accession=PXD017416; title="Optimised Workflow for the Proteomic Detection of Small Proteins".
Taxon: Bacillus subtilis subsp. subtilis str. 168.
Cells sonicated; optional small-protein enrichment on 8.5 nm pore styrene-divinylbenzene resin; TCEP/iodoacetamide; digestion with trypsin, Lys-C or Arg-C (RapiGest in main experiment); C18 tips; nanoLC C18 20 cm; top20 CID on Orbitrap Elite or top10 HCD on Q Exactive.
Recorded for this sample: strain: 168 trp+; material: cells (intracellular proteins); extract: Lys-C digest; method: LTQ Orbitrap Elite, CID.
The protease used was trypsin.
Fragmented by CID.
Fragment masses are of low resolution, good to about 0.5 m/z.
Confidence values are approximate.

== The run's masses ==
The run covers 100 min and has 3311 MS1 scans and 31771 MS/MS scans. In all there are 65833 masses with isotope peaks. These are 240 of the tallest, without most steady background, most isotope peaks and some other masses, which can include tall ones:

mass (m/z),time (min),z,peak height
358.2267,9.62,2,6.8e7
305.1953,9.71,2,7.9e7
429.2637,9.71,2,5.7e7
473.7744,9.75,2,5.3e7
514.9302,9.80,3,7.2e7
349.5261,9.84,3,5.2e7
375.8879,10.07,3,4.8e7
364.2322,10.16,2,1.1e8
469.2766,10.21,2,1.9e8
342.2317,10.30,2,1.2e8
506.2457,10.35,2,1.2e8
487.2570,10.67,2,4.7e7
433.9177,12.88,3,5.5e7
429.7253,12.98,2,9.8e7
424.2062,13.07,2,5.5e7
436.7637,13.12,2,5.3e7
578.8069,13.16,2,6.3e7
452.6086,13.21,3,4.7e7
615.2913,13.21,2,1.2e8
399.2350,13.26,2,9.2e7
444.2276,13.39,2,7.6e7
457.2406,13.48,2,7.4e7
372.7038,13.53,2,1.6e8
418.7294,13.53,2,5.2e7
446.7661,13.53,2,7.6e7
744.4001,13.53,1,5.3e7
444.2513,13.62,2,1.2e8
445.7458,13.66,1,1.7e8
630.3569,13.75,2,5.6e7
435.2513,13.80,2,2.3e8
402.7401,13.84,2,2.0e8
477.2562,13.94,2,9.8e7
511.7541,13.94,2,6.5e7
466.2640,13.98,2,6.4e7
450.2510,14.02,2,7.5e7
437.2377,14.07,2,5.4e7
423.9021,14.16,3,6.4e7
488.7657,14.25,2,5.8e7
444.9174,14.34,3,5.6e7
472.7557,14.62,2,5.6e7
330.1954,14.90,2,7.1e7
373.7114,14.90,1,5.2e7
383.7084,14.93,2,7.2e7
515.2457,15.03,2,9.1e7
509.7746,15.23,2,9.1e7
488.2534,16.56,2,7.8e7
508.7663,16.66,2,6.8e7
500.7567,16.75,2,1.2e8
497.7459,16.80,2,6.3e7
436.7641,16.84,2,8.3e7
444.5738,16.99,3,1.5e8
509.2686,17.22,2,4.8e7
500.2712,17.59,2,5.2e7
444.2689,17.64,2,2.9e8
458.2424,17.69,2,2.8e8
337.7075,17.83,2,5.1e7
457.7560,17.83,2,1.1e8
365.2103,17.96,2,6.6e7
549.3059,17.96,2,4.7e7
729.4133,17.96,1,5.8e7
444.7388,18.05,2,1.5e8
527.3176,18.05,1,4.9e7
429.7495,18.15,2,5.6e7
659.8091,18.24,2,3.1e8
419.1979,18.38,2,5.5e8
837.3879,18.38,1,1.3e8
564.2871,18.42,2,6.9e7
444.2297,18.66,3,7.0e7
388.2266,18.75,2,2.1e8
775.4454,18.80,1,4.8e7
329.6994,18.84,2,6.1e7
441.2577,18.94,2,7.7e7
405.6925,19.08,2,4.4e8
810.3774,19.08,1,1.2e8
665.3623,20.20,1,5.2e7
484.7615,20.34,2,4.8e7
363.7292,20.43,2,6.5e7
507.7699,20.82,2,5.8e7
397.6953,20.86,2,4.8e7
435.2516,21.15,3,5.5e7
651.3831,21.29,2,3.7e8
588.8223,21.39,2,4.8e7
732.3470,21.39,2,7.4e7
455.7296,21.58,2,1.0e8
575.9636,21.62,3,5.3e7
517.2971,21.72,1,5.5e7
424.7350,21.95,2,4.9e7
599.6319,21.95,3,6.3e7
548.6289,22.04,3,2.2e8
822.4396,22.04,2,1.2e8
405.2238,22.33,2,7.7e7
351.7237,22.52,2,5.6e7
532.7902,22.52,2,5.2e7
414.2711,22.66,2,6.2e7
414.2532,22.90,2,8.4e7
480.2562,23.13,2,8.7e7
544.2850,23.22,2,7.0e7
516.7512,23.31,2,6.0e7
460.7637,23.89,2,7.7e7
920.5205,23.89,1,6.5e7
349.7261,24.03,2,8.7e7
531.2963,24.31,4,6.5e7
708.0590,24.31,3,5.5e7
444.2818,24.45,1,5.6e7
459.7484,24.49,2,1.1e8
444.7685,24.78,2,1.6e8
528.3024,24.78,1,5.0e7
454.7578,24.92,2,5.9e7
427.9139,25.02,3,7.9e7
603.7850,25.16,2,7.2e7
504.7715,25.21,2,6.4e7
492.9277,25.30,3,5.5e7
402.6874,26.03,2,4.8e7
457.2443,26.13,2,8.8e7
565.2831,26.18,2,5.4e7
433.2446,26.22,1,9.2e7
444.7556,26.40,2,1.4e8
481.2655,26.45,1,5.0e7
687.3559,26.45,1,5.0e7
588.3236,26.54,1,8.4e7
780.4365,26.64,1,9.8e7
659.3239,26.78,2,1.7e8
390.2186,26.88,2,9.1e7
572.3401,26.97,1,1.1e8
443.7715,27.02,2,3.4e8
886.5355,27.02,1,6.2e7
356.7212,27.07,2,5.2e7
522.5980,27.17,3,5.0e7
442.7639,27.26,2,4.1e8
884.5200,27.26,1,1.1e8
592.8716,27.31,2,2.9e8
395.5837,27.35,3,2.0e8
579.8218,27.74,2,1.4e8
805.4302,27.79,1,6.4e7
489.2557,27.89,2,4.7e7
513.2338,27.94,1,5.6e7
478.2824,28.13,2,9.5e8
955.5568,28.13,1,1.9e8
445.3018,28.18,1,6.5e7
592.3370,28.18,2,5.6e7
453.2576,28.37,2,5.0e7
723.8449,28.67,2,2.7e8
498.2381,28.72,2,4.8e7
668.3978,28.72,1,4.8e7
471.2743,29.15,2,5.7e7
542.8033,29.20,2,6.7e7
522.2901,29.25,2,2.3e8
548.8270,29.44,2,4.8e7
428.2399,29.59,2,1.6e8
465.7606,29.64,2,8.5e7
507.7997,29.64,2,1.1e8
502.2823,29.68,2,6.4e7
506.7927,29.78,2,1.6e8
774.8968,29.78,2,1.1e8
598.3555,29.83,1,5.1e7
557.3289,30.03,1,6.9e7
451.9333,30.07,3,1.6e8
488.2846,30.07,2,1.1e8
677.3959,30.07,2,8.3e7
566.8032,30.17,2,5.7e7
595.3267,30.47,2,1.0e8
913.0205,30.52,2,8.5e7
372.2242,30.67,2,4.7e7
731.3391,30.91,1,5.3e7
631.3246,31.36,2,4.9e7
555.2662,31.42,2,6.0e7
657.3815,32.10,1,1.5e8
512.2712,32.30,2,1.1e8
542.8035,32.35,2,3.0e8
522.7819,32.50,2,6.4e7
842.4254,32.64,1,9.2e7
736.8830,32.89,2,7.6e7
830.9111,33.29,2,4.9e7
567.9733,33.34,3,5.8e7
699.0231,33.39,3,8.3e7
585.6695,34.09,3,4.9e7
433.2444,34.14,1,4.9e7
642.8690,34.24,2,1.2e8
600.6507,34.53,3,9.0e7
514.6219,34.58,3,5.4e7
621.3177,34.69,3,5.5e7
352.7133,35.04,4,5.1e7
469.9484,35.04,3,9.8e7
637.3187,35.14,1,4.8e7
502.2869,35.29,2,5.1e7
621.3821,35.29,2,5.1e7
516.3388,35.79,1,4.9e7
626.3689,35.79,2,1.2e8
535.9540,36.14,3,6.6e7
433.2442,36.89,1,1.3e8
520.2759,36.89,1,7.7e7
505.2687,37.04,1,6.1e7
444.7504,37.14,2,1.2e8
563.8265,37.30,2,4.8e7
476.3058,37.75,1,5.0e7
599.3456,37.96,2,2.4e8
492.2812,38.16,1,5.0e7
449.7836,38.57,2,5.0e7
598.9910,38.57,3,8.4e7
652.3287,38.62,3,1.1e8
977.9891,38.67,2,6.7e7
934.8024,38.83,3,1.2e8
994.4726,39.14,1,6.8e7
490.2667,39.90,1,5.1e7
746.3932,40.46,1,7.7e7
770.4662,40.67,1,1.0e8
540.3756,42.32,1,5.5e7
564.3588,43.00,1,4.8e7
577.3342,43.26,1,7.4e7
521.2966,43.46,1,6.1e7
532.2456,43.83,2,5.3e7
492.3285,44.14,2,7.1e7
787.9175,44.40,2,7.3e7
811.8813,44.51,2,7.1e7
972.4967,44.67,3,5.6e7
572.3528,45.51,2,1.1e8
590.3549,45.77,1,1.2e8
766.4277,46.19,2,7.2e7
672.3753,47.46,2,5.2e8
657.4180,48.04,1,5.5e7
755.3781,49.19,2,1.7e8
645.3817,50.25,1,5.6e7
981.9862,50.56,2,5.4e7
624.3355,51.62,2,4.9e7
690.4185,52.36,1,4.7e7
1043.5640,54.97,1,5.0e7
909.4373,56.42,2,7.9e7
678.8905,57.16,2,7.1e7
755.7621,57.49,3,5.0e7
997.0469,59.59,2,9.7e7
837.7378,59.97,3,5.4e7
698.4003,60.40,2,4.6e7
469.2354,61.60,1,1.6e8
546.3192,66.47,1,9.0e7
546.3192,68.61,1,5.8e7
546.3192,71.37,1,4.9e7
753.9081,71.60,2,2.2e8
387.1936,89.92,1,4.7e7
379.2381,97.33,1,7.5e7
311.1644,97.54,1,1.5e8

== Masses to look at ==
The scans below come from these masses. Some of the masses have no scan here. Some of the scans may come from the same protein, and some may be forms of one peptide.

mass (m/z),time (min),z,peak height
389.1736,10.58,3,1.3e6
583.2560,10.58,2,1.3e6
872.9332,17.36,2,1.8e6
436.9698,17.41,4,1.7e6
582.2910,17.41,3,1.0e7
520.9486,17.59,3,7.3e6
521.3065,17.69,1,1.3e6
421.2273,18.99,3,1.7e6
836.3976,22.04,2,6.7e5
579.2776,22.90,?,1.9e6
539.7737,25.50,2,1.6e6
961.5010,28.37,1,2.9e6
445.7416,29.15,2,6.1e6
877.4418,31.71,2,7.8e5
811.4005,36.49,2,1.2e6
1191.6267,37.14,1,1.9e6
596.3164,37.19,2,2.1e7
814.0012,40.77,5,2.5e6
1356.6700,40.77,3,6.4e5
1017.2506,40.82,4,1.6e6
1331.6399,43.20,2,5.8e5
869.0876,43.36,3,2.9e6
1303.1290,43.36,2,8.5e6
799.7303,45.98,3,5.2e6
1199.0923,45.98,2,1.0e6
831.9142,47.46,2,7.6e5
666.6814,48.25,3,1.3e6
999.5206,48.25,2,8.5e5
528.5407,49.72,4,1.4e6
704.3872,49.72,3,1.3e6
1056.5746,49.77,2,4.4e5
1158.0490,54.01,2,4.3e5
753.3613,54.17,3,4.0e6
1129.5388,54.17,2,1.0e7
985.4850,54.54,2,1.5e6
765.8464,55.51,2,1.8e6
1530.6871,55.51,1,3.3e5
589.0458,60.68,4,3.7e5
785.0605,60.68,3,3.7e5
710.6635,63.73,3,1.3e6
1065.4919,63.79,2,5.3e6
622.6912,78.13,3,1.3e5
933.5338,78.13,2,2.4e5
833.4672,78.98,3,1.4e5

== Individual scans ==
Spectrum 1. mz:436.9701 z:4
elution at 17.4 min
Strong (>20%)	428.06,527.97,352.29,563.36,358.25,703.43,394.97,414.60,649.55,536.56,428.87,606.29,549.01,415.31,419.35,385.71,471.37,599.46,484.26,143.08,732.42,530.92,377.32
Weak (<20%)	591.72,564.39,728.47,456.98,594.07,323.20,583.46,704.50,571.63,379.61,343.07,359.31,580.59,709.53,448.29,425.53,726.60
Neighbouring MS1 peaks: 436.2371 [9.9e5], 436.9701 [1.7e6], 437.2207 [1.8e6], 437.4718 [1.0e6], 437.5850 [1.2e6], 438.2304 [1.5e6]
Peak identities: y3 +ETK at 377.32, y4 +A at 448.29, y5 +D at 563.36, b9^2 at 527.97, b9^3 at 352.29, b10^3 +Q at 394.97, b11^2 +D at 649.55, b4 or b8^2 at 471.37, y5+i at 564.39
Candidate: YHLGANRELQDAETK [very likely]
Protein: 2-oxoglutarate dehydrogenase E1 component (odhA, P23129)

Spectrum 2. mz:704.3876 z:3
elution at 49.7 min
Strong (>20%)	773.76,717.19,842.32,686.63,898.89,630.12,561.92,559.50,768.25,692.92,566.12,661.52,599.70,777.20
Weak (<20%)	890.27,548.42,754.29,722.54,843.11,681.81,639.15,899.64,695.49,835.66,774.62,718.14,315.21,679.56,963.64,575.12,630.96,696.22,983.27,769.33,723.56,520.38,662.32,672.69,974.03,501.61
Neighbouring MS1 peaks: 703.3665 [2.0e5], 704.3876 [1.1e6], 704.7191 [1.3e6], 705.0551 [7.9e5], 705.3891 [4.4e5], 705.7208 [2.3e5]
Peak identities: y3 +PAK at 315.21, y5 +PF at 559.50, y6 +Y at 722.54, y7 +L at 835.66, y8 +Q at 963.64, y11^2 +RIE at 681.81, y12^2 +A at 717.19, y13^2 +I at 773.76, y14^2 +H at 842.32, y14^3 at 561.92, y15^2 +L at 898.89, b5 at 679.56, b9^2 at 575.12, b10^2 +Q at 639.15, b11^2 +L at 695.49, b12^2 +Y at 777.20, y11-18^2 at 672.69, b4-18 at 548.42, b8-18^2 at 501.61, b10-18^2 at 630.12, b11-18^2 at 686.63, b12-18^2 at 768.25, b9-18^2 or b4 at 566.12, b5-18 or y16^3 at 661.52, y6+i at 723.56
Candidate: EWLHIARIEQLYPFPAK [near certain]
Protein: 2-oxoglutarate dehydrogenase E1 component (odhA, P23129)

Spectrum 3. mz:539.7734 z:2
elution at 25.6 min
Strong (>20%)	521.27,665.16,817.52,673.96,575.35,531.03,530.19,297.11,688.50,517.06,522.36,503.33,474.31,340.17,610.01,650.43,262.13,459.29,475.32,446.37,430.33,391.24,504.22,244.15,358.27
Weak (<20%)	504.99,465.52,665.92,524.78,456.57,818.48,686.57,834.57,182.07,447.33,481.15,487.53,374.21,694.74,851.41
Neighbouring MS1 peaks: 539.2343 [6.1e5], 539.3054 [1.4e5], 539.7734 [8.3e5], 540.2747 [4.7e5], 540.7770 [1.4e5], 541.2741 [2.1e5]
Peak identities: y4 at 446.37, y5 +E at 575.35, y6 +I at 688.50, y7 +E at 817.52, b2 +FN at 262.13, b3 +E at 391.24, y3-17 at 358.27, b2-18 at 244.15, b3-17 at 374.21, precursor-18^2 at 531.03, y7+i at 818.48
Candidate: FNEIEAEVK [near certain]
Protein: Biotin carboxyl carrier protein of acetyl-CoA carboxylase (accB, P49786)

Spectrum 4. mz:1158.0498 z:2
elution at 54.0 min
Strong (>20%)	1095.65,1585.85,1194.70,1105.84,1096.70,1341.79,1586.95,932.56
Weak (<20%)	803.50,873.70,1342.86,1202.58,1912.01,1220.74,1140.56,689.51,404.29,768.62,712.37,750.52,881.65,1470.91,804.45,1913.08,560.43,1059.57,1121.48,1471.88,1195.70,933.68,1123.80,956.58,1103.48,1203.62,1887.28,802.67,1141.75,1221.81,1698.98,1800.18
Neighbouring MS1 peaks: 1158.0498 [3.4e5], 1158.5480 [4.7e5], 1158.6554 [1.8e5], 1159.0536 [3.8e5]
Peak identities: none made
Candidate: no peptide assigned

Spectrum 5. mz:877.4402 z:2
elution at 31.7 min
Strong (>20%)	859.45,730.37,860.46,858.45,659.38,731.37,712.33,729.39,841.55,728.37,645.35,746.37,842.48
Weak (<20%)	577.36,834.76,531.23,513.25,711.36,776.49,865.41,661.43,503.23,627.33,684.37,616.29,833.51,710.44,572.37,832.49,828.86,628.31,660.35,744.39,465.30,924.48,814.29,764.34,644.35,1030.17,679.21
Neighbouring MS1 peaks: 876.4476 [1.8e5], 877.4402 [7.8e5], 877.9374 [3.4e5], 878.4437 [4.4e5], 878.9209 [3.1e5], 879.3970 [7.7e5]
Peak identities: b6 at 764.34, b7 +C[Carbamidomethyl] at 924.48, y6-17 at 659.38, b6-18 at 746.37, y6-17+i at 660.35
Candidate: SREVYEC[Carbamidomethyl]PGAMTLIK [toss-up]
Protein: Argininosuccinate synthase (argG, O34347), if the peptide is right

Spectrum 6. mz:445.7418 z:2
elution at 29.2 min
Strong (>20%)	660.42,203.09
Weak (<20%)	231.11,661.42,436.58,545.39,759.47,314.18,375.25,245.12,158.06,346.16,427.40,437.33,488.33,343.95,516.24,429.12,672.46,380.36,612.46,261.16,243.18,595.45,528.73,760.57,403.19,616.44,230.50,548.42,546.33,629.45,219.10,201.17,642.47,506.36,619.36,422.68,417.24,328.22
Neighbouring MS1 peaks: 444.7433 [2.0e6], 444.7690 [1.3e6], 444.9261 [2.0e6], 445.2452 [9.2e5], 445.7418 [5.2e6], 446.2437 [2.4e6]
Peak identities: y3 +RSL at 375.25, y5 +GI at 545.39, y6 +D at 660.42, y7 +V at 759.47, b2 +MV at 231.11, b3 +D at 346.16, b4 +G at 403.19, b5 +I at 516.24, b6 +R at 672.46, a2 at 203.09, precursor-18^2 at 436.58, y5+i at 546.33, y6+i at 661.42, y7+i at 760.57
Candidate: MVDGIRSL [near certain]
Protein: Uncharacterized protein YdjO (ydjO, O34759)

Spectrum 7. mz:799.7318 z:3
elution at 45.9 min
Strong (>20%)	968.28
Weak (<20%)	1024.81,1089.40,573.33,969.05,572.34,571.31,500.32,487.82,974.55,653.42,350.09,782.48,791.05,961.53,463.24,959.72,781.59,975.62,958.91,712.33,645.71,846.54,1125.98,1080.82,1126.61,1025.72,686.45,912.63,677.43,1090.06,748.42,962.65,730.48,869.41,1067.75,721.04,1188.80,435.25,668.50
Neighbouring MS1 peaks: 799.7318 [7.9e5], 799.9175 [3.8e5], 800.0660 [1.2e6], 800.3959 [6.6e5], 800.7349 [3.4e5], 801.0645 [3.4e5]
Peak identities: y9 at 974.55, y9^2 at 487.82, y18^2 at 968.28, y19^2 +I at 1024.81, b3 +GYE at 350.09, b4 +I at 463.24, b13^2 at 712.33, y5-17 at 500.32, y18-18^2 at 958.91, y10 or y20^2 at 1089.40, y9+i at 975.62
Candidate: GYEIPIVHVNADDPEAC[Carbamidomethyl]LSAVK [very likely]
Protein: 2-oxoglutarate dehydrogenase E1 component (odhA, P23129)

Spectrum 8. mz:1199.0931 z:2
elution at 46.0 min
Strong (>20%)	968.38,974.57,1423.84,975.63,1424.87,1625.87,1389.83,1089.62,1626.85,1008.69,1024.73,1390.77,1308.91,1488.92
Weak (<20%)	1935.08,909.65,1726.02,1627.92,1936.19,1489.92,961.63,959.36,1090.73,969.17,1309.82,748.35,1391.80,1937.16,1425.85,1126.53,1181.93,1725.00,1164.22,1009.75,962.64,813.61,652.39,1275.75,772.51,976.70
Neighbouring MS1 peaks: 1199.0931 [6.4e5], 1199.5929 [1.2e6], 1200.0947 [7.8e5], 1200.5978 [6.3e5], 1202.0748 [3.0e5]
Same neutral mass as scan 7, at another charge and at about the same time. Recurring here: that scan's y9, y18^2 and y19^2.
Peak identities: y9 at 974.57, y10 +D at 1089.62, y12 +AD at 1275.75, y13 +N at 1389.83, y14 +V at 1488.92, y15 +H at 1625.87, y15^2 at 813.61, y16 +V at 1725.00, y18 +PI at 1935.08, y18^2 at 968.38, y19^2 +I at 1024.73, b7 at 772.51, b8 +H at 909.65, b9 +V at 1008.69, b12 +NAD at 1308.91, b13 +D at 1423.84, y18-18^2 at 959.36, y9+i at 975.63, b9+i at 1009.75, y10+i at 1090.73, b12+i at 1309.82, y13+i at 1390.77, b13+i at 1424.87, y14+i at 1489.92, y15+i at 1626.85, y18+i at 1936.19
Candidate: GYEIPIVHVNADDPEAC[Carbamidomethyl]LSAVK [near certain]
Protein: 2-oxoglutarate dehydrogenase E1 component (odhA, P23129)

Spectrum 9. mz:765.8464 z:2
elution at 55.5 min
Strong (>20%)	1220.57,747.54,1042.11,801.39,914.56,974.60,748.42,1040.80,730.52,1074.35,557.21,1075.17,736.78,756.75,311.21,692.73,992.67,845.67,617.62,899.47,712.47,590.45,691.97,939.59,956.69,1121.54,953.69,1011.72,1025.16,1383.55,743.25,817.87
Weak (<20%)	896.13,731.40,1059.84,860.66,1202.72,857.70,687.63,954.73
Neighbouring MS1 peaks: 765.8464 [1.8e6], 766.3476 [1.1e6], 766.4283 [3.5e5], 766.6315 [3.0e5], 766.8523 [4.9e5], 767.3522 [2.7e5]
Peak identities: y2 +YE at 311.21, y4 +FV at 557.21, y6 +DE at 801.39, y7 +I at 914.56, b6 at 617.62, b7 +I at 730.52, b8 +D at 845.67, b9 +E at 974.60, b10 +F at 1121.54, b11 +V at 1220.57, b12 +Y at 1383.55, b7-18 at 712.47, b9-18 at 956.69, b11-18 at 1202.72, precursor-18^2 at 756.75, b7+i at 731.40
Candidate: AIDESTIDEFVYE [near certain]
Protein: Biotin carboxyl carrier protein of acetyl-CoA carboxylase (accB, P49786)

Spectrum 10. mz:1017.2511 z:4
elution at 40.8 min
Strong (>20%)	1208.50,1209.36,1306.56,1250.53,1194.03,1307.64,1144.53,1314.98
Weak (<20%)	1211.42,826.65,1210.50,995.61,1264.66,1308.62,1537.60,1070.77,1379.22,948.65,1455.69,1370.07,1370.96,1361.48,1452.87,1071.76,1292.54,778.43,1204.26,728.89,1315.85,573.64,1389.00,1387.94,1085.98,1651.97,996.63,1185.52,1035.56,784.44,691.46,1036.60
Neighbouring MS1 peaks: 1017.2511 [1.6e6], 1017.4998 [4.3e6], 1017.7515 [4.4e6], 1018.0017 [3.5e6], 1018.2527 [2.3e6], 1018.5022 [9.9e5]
Peak identities: y5 at 691.46, y6 +S at 778.43, y8 +GL at 948.65, y9 +S at 1035.56, y11 +EQ at 1292.54, y12 +Y at 1455.69, y14 +PV at 1651.97, y14^2 at 826.65, y18^2 at 1085.98, y21^2 +LSE at 1250.53, y22^2 +E at 1314.98, b9 at 995.61, b14^2 at 784.44, b19^2 at 1070.77, b20^2 +F at 1144.53, b21^2 +Q at 1208.50, b23^2 +PV at 1306.56, b24^2 +Y at 1387.94, b33^3 at 1264.66, b9+i at 996.63
Candidate: SLLRNPNTVSEVQELSESRFQPVYEQSGLSHDYEK [near certain]
Protein: 2-oxoglutarate dehydrogenase E1 component (odhA, P23129)

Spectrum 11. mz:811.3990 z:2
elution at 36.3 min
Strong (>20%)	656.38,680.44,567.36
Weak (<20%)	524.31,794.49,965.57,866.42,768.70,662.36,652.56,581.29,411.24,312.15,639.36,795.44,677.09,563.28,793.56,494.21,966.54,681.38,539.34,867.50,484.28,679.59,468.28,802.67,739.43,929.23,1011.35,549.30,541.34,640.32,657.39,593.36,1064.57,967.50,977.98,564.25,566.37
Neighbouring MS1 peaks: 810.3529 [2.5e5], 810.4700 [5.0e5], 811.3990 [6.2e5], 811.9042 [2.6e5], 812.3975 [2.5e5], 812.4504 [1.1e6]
Peak identities: y4 at 494.21, y5 +V at 593.36, y7 +C[Carbamidomethyl]I at 866.42, y8 +V at 965.57, y9 +V at 1064.57, b5-17 at 541.34, b6-18 at 639.36, b7-17 at 739.43, y7+i at 867.50, y8+i at 966.54
Candidate: VNENTVVC[Carbamidomethyl]IVEAM[Oxidation]K [very likely]
Protein: Biotin carboxyl carrier protein of acetyl-CoA carboxylase (accB, P49786)

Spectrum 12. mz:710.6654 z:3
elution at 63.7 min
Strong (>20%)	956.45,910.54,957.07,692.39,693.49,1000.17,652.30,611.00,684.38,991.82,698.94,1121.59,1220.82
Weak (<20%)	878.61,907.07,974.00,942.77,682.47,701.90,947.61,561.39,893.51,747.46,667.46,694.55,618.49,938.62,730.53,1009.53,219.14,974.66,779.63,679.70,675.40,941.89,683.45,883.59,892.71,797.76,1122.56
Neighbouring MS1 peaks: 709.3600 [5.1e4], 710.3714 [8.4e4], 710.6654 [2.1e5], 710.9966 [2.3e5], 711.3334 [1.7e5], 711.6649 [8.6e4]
Against scan 9, the neutral mass is about 599.30 Da heavier. The peaks in common include scan 9's b7, b9 and b10. Shifted by that mass: that scan's y2 to 910.54 (y8 here).
Peak identities: y2 +SL at 219.14, y6 at 618.49, y7 +E at 747.46, y8 +Y at 910.54, y9 +V at 1009.53, b7 at 730.53, b9 +DE at 974.66, b10 +F at 1121.59, b10^2 at 561.39, b11^2 +V at 611.00, b12^2 +Y at 692.39, b15^2 +ENE at 878.61, b16^2 +G at 907.07, b17^2 +V at 956.45, b18^2 +S at 1000.17, y8-17 at 893.51, b17-18^2 at 947.61, b10+i at 1122.56
Candidate: AIDESTIDEFVYENEGVSL [very likely]
Protein: Biotin carboxyl carrier protein of acetyl-CoA carboxylase (accB, P49786)

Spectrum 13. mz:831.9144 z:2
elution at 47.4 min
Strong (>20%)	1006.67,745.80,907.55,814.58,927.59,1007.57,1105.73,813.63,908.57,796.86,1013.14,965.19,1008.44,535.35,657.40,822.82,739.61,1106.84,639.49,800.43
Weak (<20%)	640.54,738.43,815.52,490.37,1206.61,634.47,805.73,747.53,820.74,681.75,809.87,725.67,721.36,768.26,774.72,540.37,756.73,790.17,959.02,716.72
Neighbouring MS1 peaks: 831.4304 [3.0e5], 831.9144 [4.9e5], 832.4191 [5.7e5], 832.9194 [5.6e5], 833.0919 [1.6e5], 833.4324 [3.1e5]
Peak identities: y4 at 535.35, y5 +V at 634.47, y6 +I at 747.53, y7 +C[Carbamidomethyl] at 907.55, y8 +V at 1006.67, y9 +V at 1105.73, y10 +T at 1206.61, y12^2 +EN at 725.67, b6 at 657.40, b5-18 at 540.37, b6-18 at 639.49, b7-18 at 738.43, y7+i at 908.57, y8+i at 1007.57, y9+i at 1106.84
Candidate: VNENTVVC[Carbamidomethyl]IVE[Carbamidomethyl]AMK [toss-up]; VNENTVVC[Carbamidomethyl]IVEAM[Carbamidomethyl]K [long shot]
The fragments leave the site open.
Protein: Biotin carboxyl carrier protein of acetyl-CoA carboxylase (accB, P49786), if the peptide is right

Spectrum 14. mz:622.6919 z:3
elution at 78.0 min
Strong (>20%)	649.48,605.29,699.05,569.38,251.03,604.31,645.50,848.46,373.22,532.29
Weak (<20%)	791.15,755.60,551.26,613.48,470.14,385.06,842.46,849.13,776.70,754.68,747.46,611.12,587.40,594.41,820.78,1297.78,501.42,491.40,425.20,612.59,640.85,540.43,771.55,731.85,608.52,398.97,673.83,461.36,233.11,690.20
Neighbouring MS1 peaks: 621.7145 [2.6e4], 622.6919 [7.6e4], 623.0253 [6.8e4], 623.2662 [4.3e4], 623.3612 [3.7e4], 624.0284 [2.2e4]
Peak identities: y4 at 461.36, y5 +A at 532.29, y6 +I at 645.50, y12 at 1297.78, y12^2 at 649.48, y13^2 +V at 699.05, y14^2 +L at 755.60, y15^2 +A at 791.15, y16^2 +D at 848.46, b5 at 470.14, b6 +V at 569.38, b12^2 at 611.12, y13-18^2 at 690.20, b8-18 at 747.46, y10^2 or b6-18 at 551.26
Candidate: GLDALVPVLDDIIAQSVK [near certain]
Protein: 2-oxoglutarate dehydrogenase E1 component (odhA, P23129)

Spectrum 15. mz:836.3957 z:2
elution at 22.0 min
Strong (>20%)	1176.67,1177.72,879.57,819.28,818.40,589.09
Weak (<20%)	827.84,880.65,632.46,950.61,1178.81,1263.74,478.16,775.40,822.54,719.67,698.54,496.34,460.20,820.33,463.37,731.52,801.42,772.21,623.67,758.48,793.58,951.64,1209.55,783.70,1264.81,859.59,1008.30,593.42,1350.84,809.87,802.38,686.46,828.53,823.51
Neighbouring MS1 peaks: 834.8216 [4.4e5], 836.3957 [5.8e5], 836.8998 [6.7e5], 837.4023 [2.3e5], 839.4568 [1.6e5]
Peak identities: y5 at 463.37, y8 +PYV at 822.54, y9 +G at 879.57, y10 +A at 950.61, y12 +PE at 1176.67, y12^2 at 589.09, y13 +S at 1263.74, y13^2 at 632.46, y14 +S at 1350.84, y15^2 +S at 719.67, b5 at 496.34, b6 +P at 593.42, b8 +EA at 793.58, b12 at 1209.55, b5-18 at 478.16, b8-18 at 775.40, y8+i at 823.51, y9+i at 880.65, y10+i at 951.64, y12+i at 1177.72, y13+i at 1264.81
Candidate: YASSSPEAGPYVTAGSK [near certain]
Protein: Biotin carboxyl carrier protein of acetyl-CoA carboxylase (accB, P49786)

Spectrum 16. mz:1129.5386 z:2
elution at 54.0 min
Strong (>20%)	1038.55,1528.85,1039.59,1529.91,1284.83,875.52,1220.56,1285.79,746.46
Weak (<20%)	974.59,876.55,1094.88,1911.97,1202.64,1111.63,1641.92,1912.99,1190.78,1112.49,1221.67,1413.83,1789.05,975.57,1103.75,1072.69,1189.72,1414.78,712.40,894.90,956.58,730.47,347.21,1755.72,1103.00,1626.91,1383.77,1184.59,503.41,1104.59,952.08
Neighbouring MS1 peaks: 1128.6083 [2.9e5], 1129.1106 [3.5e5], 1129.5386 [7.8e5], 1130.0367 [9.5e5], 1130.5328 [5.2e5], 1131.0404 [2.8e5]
Relative to scan 12, this peptide measures about 128.09 Da heavier. Recurring here: that scan's b7 and b9. Shifted by that mass: scan 12's y2 to 347.21 (y3 here), y6 to 746.46 (y7 here), y7 to 875.52 (y8 here), y8 to 1038.55 (y9 here).
Peak identities: y3 +SLK at 347.21, y5 +GV at 503.41, y7 +NE at 746.46, y8 +E at 875.52, y9 +Y at 1038.55, y11 +FV at 1284.83, y12 +E at 1413.83, y13 +D at 1528.85, y14 +I at 1641.92, b7 at 730.47, b9 +DE at 974.59, b11 +FV at 1220.56, b12 +Y at 1383.77, b14 +EN at 1626.91, b15 +E at 1755.72, b17 +GV at 1911.97, b7-18 at 712.40, b9-18 at 956.58, b11-18 at 1202.64, y8+i at 876.55, b9+i at 975.57, y9+i at 1039.59, b11+i at 1221.67, y11+i at 1285.79, y12+i at 1414.78, y13+i at 1529.91, b17+i at 1912.99
Candidate: AIDESTIDEFVYENEGVSLK [near certain]
Protein: Biotin carboxyl carrier protein of acetyl-CoA carboxylase (accB, P49786)

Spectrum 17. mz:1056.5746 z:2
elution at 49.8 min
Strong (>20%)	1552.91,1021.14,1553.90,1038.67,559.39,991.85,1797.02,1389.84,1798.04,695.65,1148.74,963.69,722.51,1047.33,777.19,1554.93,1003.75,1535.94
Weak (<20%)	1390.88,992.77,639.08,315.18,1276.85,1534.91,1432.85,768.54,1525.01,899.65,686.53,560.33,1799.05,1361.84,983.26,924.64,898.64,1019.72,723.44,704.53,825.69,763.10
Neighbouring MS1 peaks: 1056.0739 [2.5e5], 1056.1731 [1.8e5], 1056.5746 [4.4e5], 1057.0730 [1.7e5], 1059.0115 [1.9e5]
Peak identities: y3 +PAK at 315.18, y5 +PF at 559.39, y6 +Y at 722.51, y8 +QL at 963.69, y11 +RIE at 1361.84, y12 +A at 1432.85, y15^2 +LHI at 898.64, y16^2 +W at 991.85, b8 at 1019.72, b9 +E at 1148.74, b10 +Q at 1276.85, b10^2 at 639.08, b11 +L at 1389.84, b11^2 at 695.65, b12 +Y at 1552.91, b12^2 at 777.19, b13^2 +P at 825.69, b14 +F at 1797.02, y6-18 at 704.53, b12-18 at 1534.91, b12-17 at 1535.94, precursor-18^2 at 1047.33, y5+i at 560.33, y6+i at 723.44, b11+i at 1390.88, b12+i at 1553.90, b14+i at 1798.04
Candidate: EWLHIARIEQLYPFPAK selected as M+1 [near certain]
Protein: 2-oxoglutarate dehydrogenase E1 component (odhA, P23129)

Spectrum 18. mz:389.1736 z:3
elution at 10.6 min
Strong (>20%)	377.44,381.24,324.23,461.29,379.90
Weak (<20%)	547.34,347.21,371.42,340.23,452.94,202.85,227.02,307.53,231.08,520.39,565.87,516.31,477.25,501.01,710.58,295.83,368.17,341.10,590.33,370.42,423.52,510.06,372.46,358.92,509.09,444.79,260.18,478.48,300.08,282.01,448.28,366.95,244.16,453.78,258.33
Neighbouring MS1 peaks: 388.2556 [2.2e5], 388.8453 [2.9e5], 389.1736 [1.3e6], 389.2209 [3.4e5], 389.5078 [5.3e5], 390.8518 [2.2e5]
Peak identities: y4 at 590.33, y4^2 at 295.83, y5^2 +G at 324.23, y6^2 +N at 381.24, y7^2 +C[Carbamidomethyl] at 461.29, y8-18^3 at 340.23, b2-18 at 227.02
Candidate: EDC[Carbamidomethyl]NGWTRK [near certain]
Protein: Uncharacterized protein YdjO (ydjO, O34759)

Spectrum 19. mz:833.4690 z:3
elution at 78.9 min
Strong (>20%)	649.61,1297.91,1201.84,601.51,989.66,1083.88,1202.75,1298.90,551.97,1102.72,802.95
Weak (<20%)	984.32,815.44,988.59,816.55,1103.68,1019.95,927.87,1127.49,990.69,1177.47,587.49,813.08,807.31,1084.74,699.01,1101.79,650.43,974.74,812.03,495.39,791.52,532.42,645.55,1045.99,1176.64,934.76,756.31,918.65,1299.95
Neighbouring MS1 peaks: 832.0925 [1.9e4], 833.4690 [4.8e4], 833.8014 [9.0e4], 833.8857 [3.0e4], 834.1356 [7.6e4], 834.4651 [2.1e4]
Against scan 14, this peptide measures about 632.33 Da heavier. Recurring here: that scan's y5, y6, y12, y12^2 and y13^2. Shifted by that mass: that scan's b5 to 1102.72 (b10 here), b6 to 1201.84 (b11 here).
Peak identities: y5 at 532.42, y6 +I at 645.55, y9 +DDI at 988.59, y10 +L at 1101.79, y12 +PV at 1297.91, y12^2 at 649.61, y13^2 +V at 699.01, b8 at 918.65, b9 +A at 989.66, b10 +L at 1102.72, b11 +V at 1201.84, b14^2 +PVL at 756.31, b17^2 +DDI at 927.87, b18^2 +I at 984.32, b19^2 +A at 1019.95, b20^2 +Q at 1083.88, b21^2 +S at 1127.49, b22^2 +V at 1176.64, b9+i at 990.69, b10+i at 1103.68, b11+i at 1202.75
Candidate: RFSIEGLDALVPVLDDIIAQSVK [near certain]
Protein: 2-oxoglutarate dehydrogenase E1 component (odhA, P23129)

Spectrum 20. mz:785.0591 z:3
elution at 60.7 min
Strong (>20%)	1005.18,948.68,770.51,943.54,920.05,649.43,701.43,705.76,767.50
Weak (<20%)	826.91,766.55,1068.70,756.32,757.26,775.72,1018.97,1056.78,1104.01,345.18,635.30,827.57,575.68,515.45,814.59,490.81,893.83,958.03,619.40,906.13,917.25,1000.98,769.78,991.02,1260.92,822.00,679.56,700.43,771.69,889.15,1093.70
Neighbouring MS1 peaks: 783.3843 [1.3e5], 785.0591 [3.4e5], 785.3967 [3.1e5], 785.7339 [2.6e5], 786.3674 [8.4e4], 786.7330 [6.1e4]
Peak identities: y3 +PTK at 345.18, y5 +GL at 515.45, y7 +LW at 814.59, y8 +E at 943.54, y9 +I at 1056.78, y11 +GF at 1260.92, b9^2 at 490.81, b10 +I at 1093.70, b11^2 +G at 575.68, b12^2 +F at 649.43, b13^2 +I at 705.76, b14^2 +E at 770.51, b16^2 +LW at 920.05, b17^2 +G at 948.68, b18^2 +L at 1005.18, b20^2 +PT at 1104.01, y6 or b6 at 701.43, b15^2 or y15^2 at 826.91
Candidate: DDAFDHHAAIGFIELWGLPTK [near certain]
Protein: Argininosuccinate synthase (argG, O34347)

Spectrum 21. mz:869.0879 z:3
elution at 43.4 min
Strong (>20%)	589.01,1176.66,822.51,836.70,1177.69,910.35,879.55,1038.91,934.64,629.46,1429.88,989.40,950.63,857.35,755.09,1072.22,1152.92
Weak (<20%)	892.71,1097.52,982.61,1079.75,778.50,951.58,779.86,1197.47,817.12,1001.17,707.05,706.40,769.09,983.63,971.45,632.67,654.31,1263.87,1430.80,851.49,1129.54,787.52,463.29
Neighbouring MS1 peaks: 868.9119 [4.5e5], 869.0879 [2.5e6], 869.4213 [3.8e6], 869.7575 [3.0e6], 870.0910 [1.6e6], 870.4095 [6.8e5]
Compared with scan 15, this peptide measures about 933.47 Da heavier. Recurring here: scan 15's y5, y8, y9, y10, y12, y12^2, y13 and y13^2. Shifted by that mass: that scan's b5 to 1429.88 (b14 here).
Peak identities: y5 at 463.29, y8 +PYV at 822.51, y9 +G at 879.55, y10 +A at 950.63, y11 +E at 1079.75, y12 +P at 1176.66, y12^2 at 589.01, y13 +S at 1263.87, y13^2 at 632.67, y17^2 at 836.70, y18^2 +F at 910.35, y20^2 +GT at 989.40, y21^2 +V at 1038.91, y23^2 +PM at 1152.92, b6 at 629.46, b8 +GT at 787.52, b9 +F at 934.64, b10 +Y at 1097.52, b14 at 1429.88, b18^2 at 892.71, b21^2 +PYV at 1072.22, b14-18^2 at 706.40, y16^2 or b15-18^2 at 755.09, y10+i at 951.58, y12+i at 1177.69, b14+i at 1430.80
Candidate: ITSPMVGTFYASSSPEAGPYVTAGSK [near certain]
Protein: Biotin carboxyl carrier protein of acetyl-CoA carboxylase (accB, P49786)

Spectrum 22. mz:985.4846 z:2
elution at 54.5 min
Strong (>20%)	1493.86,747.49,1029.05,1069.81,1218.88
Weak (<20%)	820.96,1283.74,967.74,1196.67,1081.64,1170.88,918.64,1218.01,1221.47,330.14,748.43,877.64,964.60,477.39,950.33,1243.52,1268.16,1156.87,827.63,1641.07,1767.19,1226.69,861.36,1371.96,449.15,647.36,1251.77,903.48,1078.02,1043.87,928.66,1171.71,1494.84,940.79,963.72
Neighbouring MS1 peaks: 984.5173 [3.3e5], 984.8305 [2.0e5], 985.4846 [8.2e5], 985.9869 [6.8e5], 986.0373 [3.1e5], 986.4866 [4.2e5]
Peak identities: y5 at 647.36, y8 +GLT at 918.64, y9 +Y at 1081.64, y10 +D at 1196.67, y11 +S at 1283.74, y13 +PL at 1493.86, y13^2 at 747.49, y14 +F at 1641.07, y14^2 at 820.96, y15^2 +L at 877.64, b3 +SEL at 330.14, b4 +F at 477.39, y13+i at 1494.84
Candidate: SELFPLSDYGLTEEEIK [near certain]
Protein: 2-oxoglutarate dehydrogenase E1 component (odhA, P23129)

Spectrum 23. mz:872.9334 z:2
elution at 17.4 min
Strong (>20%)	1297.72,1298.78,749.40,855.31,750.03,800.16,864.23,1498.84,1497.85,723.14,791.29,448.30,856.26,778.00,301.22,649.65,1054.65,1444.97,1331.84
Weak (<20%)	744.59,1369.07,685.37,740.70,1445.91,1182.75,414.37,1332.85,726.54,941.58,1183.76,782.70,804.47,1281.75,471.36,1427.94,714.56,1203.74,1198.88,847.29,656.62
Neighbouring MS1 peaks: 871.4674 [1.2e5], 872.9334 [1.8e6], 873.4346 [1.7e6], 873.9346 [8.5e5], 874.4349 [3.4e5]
Peak identities: y4 at 448.30, y7 +LQD at 804.47, y10 +NRE at 1203.74, y12 +GA at 1331.84, y13 +L at 1444.97, y13^2 at 723.14, b2 +YH at 301.22, b3 +L at 414.37, b4 +G at 471.36, b6 +AN at 656.62, b8 +RE at 941.58, b9 +L at 1054.65, b10 +Q at 1182.75, b11 +D at 1297.72, b11^2 at 649.65, b13 +AE at 1497.85, b13^2 at 749.40, b14^2 +T at 800.16, y14-18^2 at 782.70, y14^2 or b14-18^2 at 791.29, precursor-18^2 at 864.23, b10+i at 1183.76, b11+i at 1298.78, y12+i at 1332.85, y13+i at 1445.91, b13+i at 1498.84
Candidate: YHLGANRELQDAETK [near certain]
Protein: 2-oxoglutarate dehydrogenase E1 component (odhA, P23129)

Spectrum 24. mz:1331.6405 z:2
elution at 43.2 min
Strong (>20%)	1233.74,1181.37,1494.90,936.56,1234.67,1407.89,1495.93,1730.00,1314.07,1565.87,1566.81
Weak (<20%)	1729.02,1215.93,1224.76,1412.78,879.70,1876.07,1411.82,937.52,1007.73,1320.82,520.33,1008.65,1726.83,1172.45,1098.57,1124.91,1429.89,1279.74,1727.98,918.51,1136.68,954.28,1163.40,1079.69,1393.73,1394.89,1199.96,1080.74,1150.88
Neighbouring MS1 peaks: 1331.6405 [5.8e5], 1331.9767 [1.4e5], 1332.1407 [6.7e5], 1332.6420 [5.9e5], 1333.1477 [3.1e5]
Peak identities: none made
Candidate: no reliable match

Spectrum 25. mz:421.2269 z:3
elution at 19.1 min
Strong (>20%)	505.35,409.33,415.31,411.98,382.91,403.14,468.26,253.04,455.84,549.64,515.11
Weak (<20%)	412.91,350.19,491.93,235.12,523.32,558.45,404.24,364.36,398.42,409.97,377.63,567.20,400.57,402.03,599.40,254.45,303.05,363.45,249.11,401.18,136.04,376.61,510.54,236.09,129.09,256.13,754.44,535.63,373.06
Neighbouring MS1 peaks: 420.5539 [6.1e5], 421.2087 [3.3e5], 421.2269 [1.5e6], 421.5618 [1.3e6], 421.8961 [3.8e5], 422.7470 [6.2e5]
Peak identities: y4 at 510.54, y6 +PF at 754.44, y6^2 at 377.63, y7^2 +R at 455.84, y8^2 +V at 505.35, y9^3 +H at 382.91, b2 +DH at 253.04, b5^2 +VRP at 303.05, b6^2 +F at 376.61, b8^2 +LY at 515.11, b9^2 +S at 558.45, y1-18 at 129.09, b2-18 at 235.12, precursor-18^3 at 415.31, Imm-Y at 136.04
Candidate: DHVRPFLYSK [near certain]
Protein: Post-transcriptional regulator ComN (comN, O32049)

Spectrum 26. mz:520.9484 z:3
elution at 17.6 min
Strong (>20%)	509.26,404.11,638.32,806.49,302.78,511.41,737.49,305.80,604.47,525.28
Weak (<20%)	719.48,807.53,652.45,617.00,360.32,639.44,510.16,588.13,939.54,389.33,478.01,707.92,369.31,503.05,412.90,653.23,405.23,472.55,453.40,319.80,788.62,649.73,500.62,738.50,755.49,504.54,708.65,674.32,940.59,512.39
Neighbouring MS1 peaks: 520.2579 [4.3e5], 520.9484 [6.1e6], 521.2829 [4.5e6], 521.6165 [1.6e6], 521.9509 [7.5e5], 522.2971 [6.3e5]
Peak identities: y5 at 604.47, y6 +D at 719.48, y6^2 at 360.32, y7 +S at 806.49, y8^2 +V at 453.40, y10^2 +RI at 588.13, y11^2 +E at 652.45, y12^3 +Q at 478.01, b6 at 755.49, b4-18 at 525.28, b5-18 at 638.32, b7-18^2 at 412.90, b8-18 at 939.54, y8^3 or y5^2 at 302.78, b6-18^2 or b3-18 at 369.31, y7^2 or y3 at 404.11, b5-18+i at 639.44, y7+i at 807.53, b8-18+i at 940.59
Candidate: EQERIVSDSLTRK [near certain]
Protein: 2-oxoglutarate dehydrogenase E1 component (odhA, P23129)

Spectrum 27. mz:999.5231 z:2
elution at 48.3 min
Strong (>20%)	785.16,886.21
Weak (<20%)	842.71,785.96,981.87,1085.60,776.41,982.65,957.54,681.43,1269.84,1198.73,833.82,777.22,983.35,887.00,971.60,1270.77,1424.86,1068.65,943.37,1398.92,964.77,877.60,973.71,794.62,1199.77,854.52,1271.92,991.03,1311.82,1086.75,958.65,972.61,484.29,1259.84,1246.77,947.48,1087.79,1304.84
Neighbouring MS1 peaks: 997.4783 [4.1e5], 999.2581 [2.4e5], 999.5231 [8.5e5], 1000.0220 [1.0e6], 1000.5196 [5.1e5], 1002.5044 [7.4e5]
Peak identities: y5 at 681.43, y7 +YL at 957.54, y8 +Q at 1085.60, y9 +I at 1198.73, y10 +A at 1269.84, y11 +E at 1398.92, y13^2 +GL at 785.16, y14^2 +N[Deamidated] at 842.71, y15^2 +S at 886.21, y8-17 at 1068.65, y7+i at 958.65, y8+i at 1086.75, y9+i at 1199.77, y10+i at 1270.77
Candidate: NISN[Deamidated]GLEAIQYLRNTYK [near certain]
Protein: 2-oxoglutarate dehydrogenase E1 component (odhA, P23129)

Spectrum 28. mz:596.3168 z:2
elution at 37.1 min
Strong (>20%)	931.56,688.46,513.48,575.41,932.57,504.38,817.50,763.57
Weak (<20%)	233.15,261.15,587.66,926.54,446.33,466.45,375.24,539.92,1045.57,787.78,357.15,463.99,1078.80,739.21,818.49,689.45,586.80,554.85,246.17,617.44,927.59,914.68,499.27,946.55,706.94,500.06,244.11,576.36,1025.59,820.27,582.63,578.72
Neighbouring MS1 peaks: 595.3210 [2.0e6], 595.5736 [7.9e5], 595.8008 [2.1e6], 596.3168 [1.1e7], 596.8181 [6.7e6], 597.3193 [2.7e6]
Compared with scan 3, the neutral mass is about 113.09 Da heavier. Recurring here: scan 3's y4, y5 and y6. Moved by the same mass: that scan's b3 to 504.38 (b4 here).
Peak identities: y2 +VK at 246.17, y4 +AE at 446.33, y5 +E at 575.41, y6 +I at 688.46, y8 +NE at 931.56, y8^2 at 466.45, y9^2 +F at 539.92, b2 +LF at 261.15, b4 +NE at 504.38, b5 +I at 617.44, b8 +EAE at 946.55, b9 +V at 1045.57, a2 at 233.15, y3 or b3 at 375.24, y7 or b7 at 817.50, precursor-18^2 at 587.66, y5+i at 576.36, y6+i at 689.45, y8+i at 932.57
Candidate: LFNEIEAEVK [near certain]
Protein: Biotin carboxyl carrier protein of acetyl-CoA carboxylase (accB, P49786)

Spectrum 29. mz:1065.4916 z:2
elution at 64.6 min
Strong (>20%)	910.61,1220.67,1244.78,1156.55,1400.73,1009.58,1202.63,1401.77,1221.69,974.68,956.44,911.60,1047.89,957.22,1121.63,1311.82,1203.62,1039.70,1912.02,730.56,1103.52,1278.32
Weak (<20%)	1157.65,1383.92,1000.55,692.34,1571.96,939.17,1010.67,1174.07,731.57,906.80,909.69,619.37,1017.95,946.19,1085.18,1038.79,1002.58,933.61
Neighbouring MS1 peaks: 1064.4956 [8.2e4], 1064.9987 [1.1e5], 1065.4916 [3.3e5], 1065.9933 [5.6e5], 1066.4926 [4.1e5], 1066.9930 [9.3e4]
The same neutral mass as scan 12, in a different charge state. The peaks in common include scan 12's b7, b9, b10, y8 and y9.
Peak identities: y8 at 910.61, y9 +V at 1009.58, y10 +F at 1156.55, y12 +DE at 1400.73, b7 at 730.56, b9 +DE at 974.68, b10 +F at 1121.63, b11 +V at 1220.67, b17 at 1912.02, b11-18 at 1202.63, y8+i at 911.60, y9+i at 1010.67, y10+i at 1157.65, b11-18+i at 1203.62, b11+i at 1221.69, y12+i at 1401.77
Candidate: AIDESTIDEFVYENEGVSL [very likely]
Protein: Biotin carboxyl carrier protein of acetyl-CoA carboxylase (accB, P49786)

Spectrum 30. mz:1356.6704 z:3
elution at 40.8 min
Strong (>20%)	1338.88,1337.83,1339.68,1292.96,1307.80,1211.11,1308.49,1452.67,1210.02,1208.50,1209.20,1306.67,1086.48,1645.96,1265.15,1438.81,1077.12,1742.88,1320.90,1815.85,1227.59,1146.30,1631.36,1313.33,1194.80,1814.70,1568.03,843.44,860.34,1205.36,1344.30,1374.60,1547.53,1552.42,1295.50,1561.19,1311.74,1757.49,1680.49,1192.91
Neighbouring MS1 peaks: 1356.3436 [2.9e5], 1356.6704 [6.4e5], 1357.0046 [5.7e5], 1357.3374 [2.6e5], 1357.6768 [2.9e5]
Peak identities: b12 at 1311.74, b21^2 at 1208.50, b23^2 +PV at 1306.67, b25^2 +YE at 1452.67, b31^2 at 1757.49, b32^2 +D at 1814.70, b34^3 +YE at 1307.80
Candidate: SLLRNPN[Deamidated]TVSEVQELSESRFQPVYEQSGLSHDYEK selected as M+1 [long shot]; SLLRN[Deamidated]PNTVSEVQELSESRFQPVYEQSGLSHDYEK selected as M+1 [long shot]
Protein: 2-oxoglutarate dehydrogenase E1 component (odhA, P23129), if the peptide is right

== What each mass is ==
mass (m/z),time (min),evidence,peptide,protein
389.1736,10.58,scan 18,EDC[Carbamidomethyl]NGWTRK,ydjO
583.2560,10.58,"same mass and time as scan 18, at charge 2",EDC[Carbamidomethyl]NGWTRK,ydjO
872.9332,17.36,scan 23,YHLGANRELQDAETK,odhA
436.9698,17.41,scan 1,YHLGANRELQDAETK,odhA
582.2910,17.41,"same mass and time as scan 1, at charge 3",YHLGANRELQDAETK,odhA
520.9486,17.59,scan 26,EQERIVSDSLTRK,odhA
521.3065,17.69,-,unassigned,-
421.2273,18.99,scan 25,DHVRPFLYSK,comN
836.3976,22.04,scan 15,YASSSPEAGPYVTAGSK,accB
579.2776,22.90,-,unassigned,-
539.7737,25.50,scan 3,FNEIEAEVK,accB
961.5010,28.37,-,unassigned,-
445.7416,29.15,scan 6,MVDGIRSL,ydjO
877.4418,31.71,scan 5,SREVYEC[Carbamidomethyl]PGAMTLIK (uncertain),"argG, if the peptide is right"
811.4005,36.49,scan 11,VNENTVVC[Carbamidomethyl]IVEAM[Oxidation]K,accB
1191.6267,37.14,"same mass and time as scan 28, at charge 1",LFNEIEAEVK,accB
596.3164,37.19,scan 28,LFNEIEAEVK,accB
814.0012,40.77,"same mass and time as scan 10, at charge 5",SLLRNPNTVSEVQELSESRFQPVYEQSGLSHDYEK,odhA
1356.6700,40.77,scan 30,SLLRNPN[Deamidated]TVSEVQELSESRFQPVYEQSGLSHDYEK selected as M+1 (only a guess),"odhA, if the peptide is right"
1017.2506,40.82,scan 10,SLLRNPNTVSEVQELSESRFQPVYEQSGLSHDYEK,odhA
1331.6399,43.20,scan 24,unassigned,-
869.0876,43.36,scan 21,ITSPMVGTFYASSSPEAGPYVTAGSK,accB
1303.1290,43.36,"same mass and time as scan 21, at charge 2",ITSPMVGTFYASSSPEAGPYVTAGSK,accB
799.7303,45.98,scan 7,GYEIPIVHVNADDPEAC[Carbamidomethyl]LSAVK,odhA
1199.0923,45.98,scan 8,GYEIPIVHVNADDPEAC[Carbamidomethyl]LSAVK,odhA
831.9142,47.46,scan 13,VNENTVVC[Carbamidomethyl]IVE[Carbamidomethyl]AMK (only a guess),"accB, if the peptide is right"
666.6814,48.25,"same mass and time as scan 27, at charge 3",NISN[Deamidated]GLEAIQYLRNTYK,odhA
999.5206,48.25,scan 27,NISN[Deamidated]GLEAIQYLRNTYK,odhA
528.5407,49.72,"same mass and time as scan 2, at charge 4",EWLHIARIEQLYPFPAK,odhA
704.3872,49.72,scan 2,EWLHIARIEQLYPFPAK,odhA
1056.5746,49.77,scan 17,EWLHIARIEQLYPFPAK selected as M+1,odhA
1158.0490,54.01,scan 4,unassigned,-
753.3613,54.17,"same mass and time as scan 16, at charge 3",AIDESTIDEFVYENEGVSLK,accB
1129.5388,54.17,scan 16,AIDESTIDEFVYENEGVSLK,accB
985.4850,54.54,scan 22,SELFPLSDYGLTEEEIK,odhA
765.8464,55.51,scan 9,AIDESTIDEFVYE,accB
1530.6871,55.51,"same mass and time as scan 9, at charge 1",AIDESTIDEFVYE,accB
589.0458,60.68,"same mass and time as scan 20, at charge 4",DDAFDHHAAIGFIELWGLPTK,argG
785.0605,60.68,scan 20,DDAFDHHAAIGFIELWGLPTK,argG
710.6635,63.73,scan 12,AIDESTIDEFVYENEGVSL,accB
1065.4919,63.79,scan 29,AIDESTIDEFVYENEGVSL,accB
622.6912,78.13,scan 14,GLDALVPVLDDIIAQSVK,odhA
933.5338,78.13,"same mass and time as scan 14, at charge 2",GLDALVPVLDDIIAQSVK,odhA
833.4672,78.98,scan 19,RFSIEGLDALVPVLDDIIAQSVK,odhA

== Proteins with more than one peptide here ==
- Scans 1, 2, 7, 8, 10, 14, 17, 19, 22, 23, 26 and 27: 9 peptides of 2-oxoglutarate dehydrogenase E1 component (odhA, P23129). These scans cover residues 105-121, 135-151, 214-236, 297-311, 419-440, 787-821, 848-864 and 931-943 of its 944 residues. Scan 30 may belong here too.
- Scans 3, 9, 11, 12, 15, 16, 21, 28 and 29: 8 peptides of Biotin carboxyl carrier protein of acetyl-CoA carboxylase (accB, P49786). These scans cover residues 13-32 and 84-133 of its 159 residues. Scan 13 may belong here too.
- Scans 6 and 18: 2 peptides of Uncharacterized protein YdjO (ydjO, O34759). These scans cover residues 25-33 and 50-57 of its 69 residues.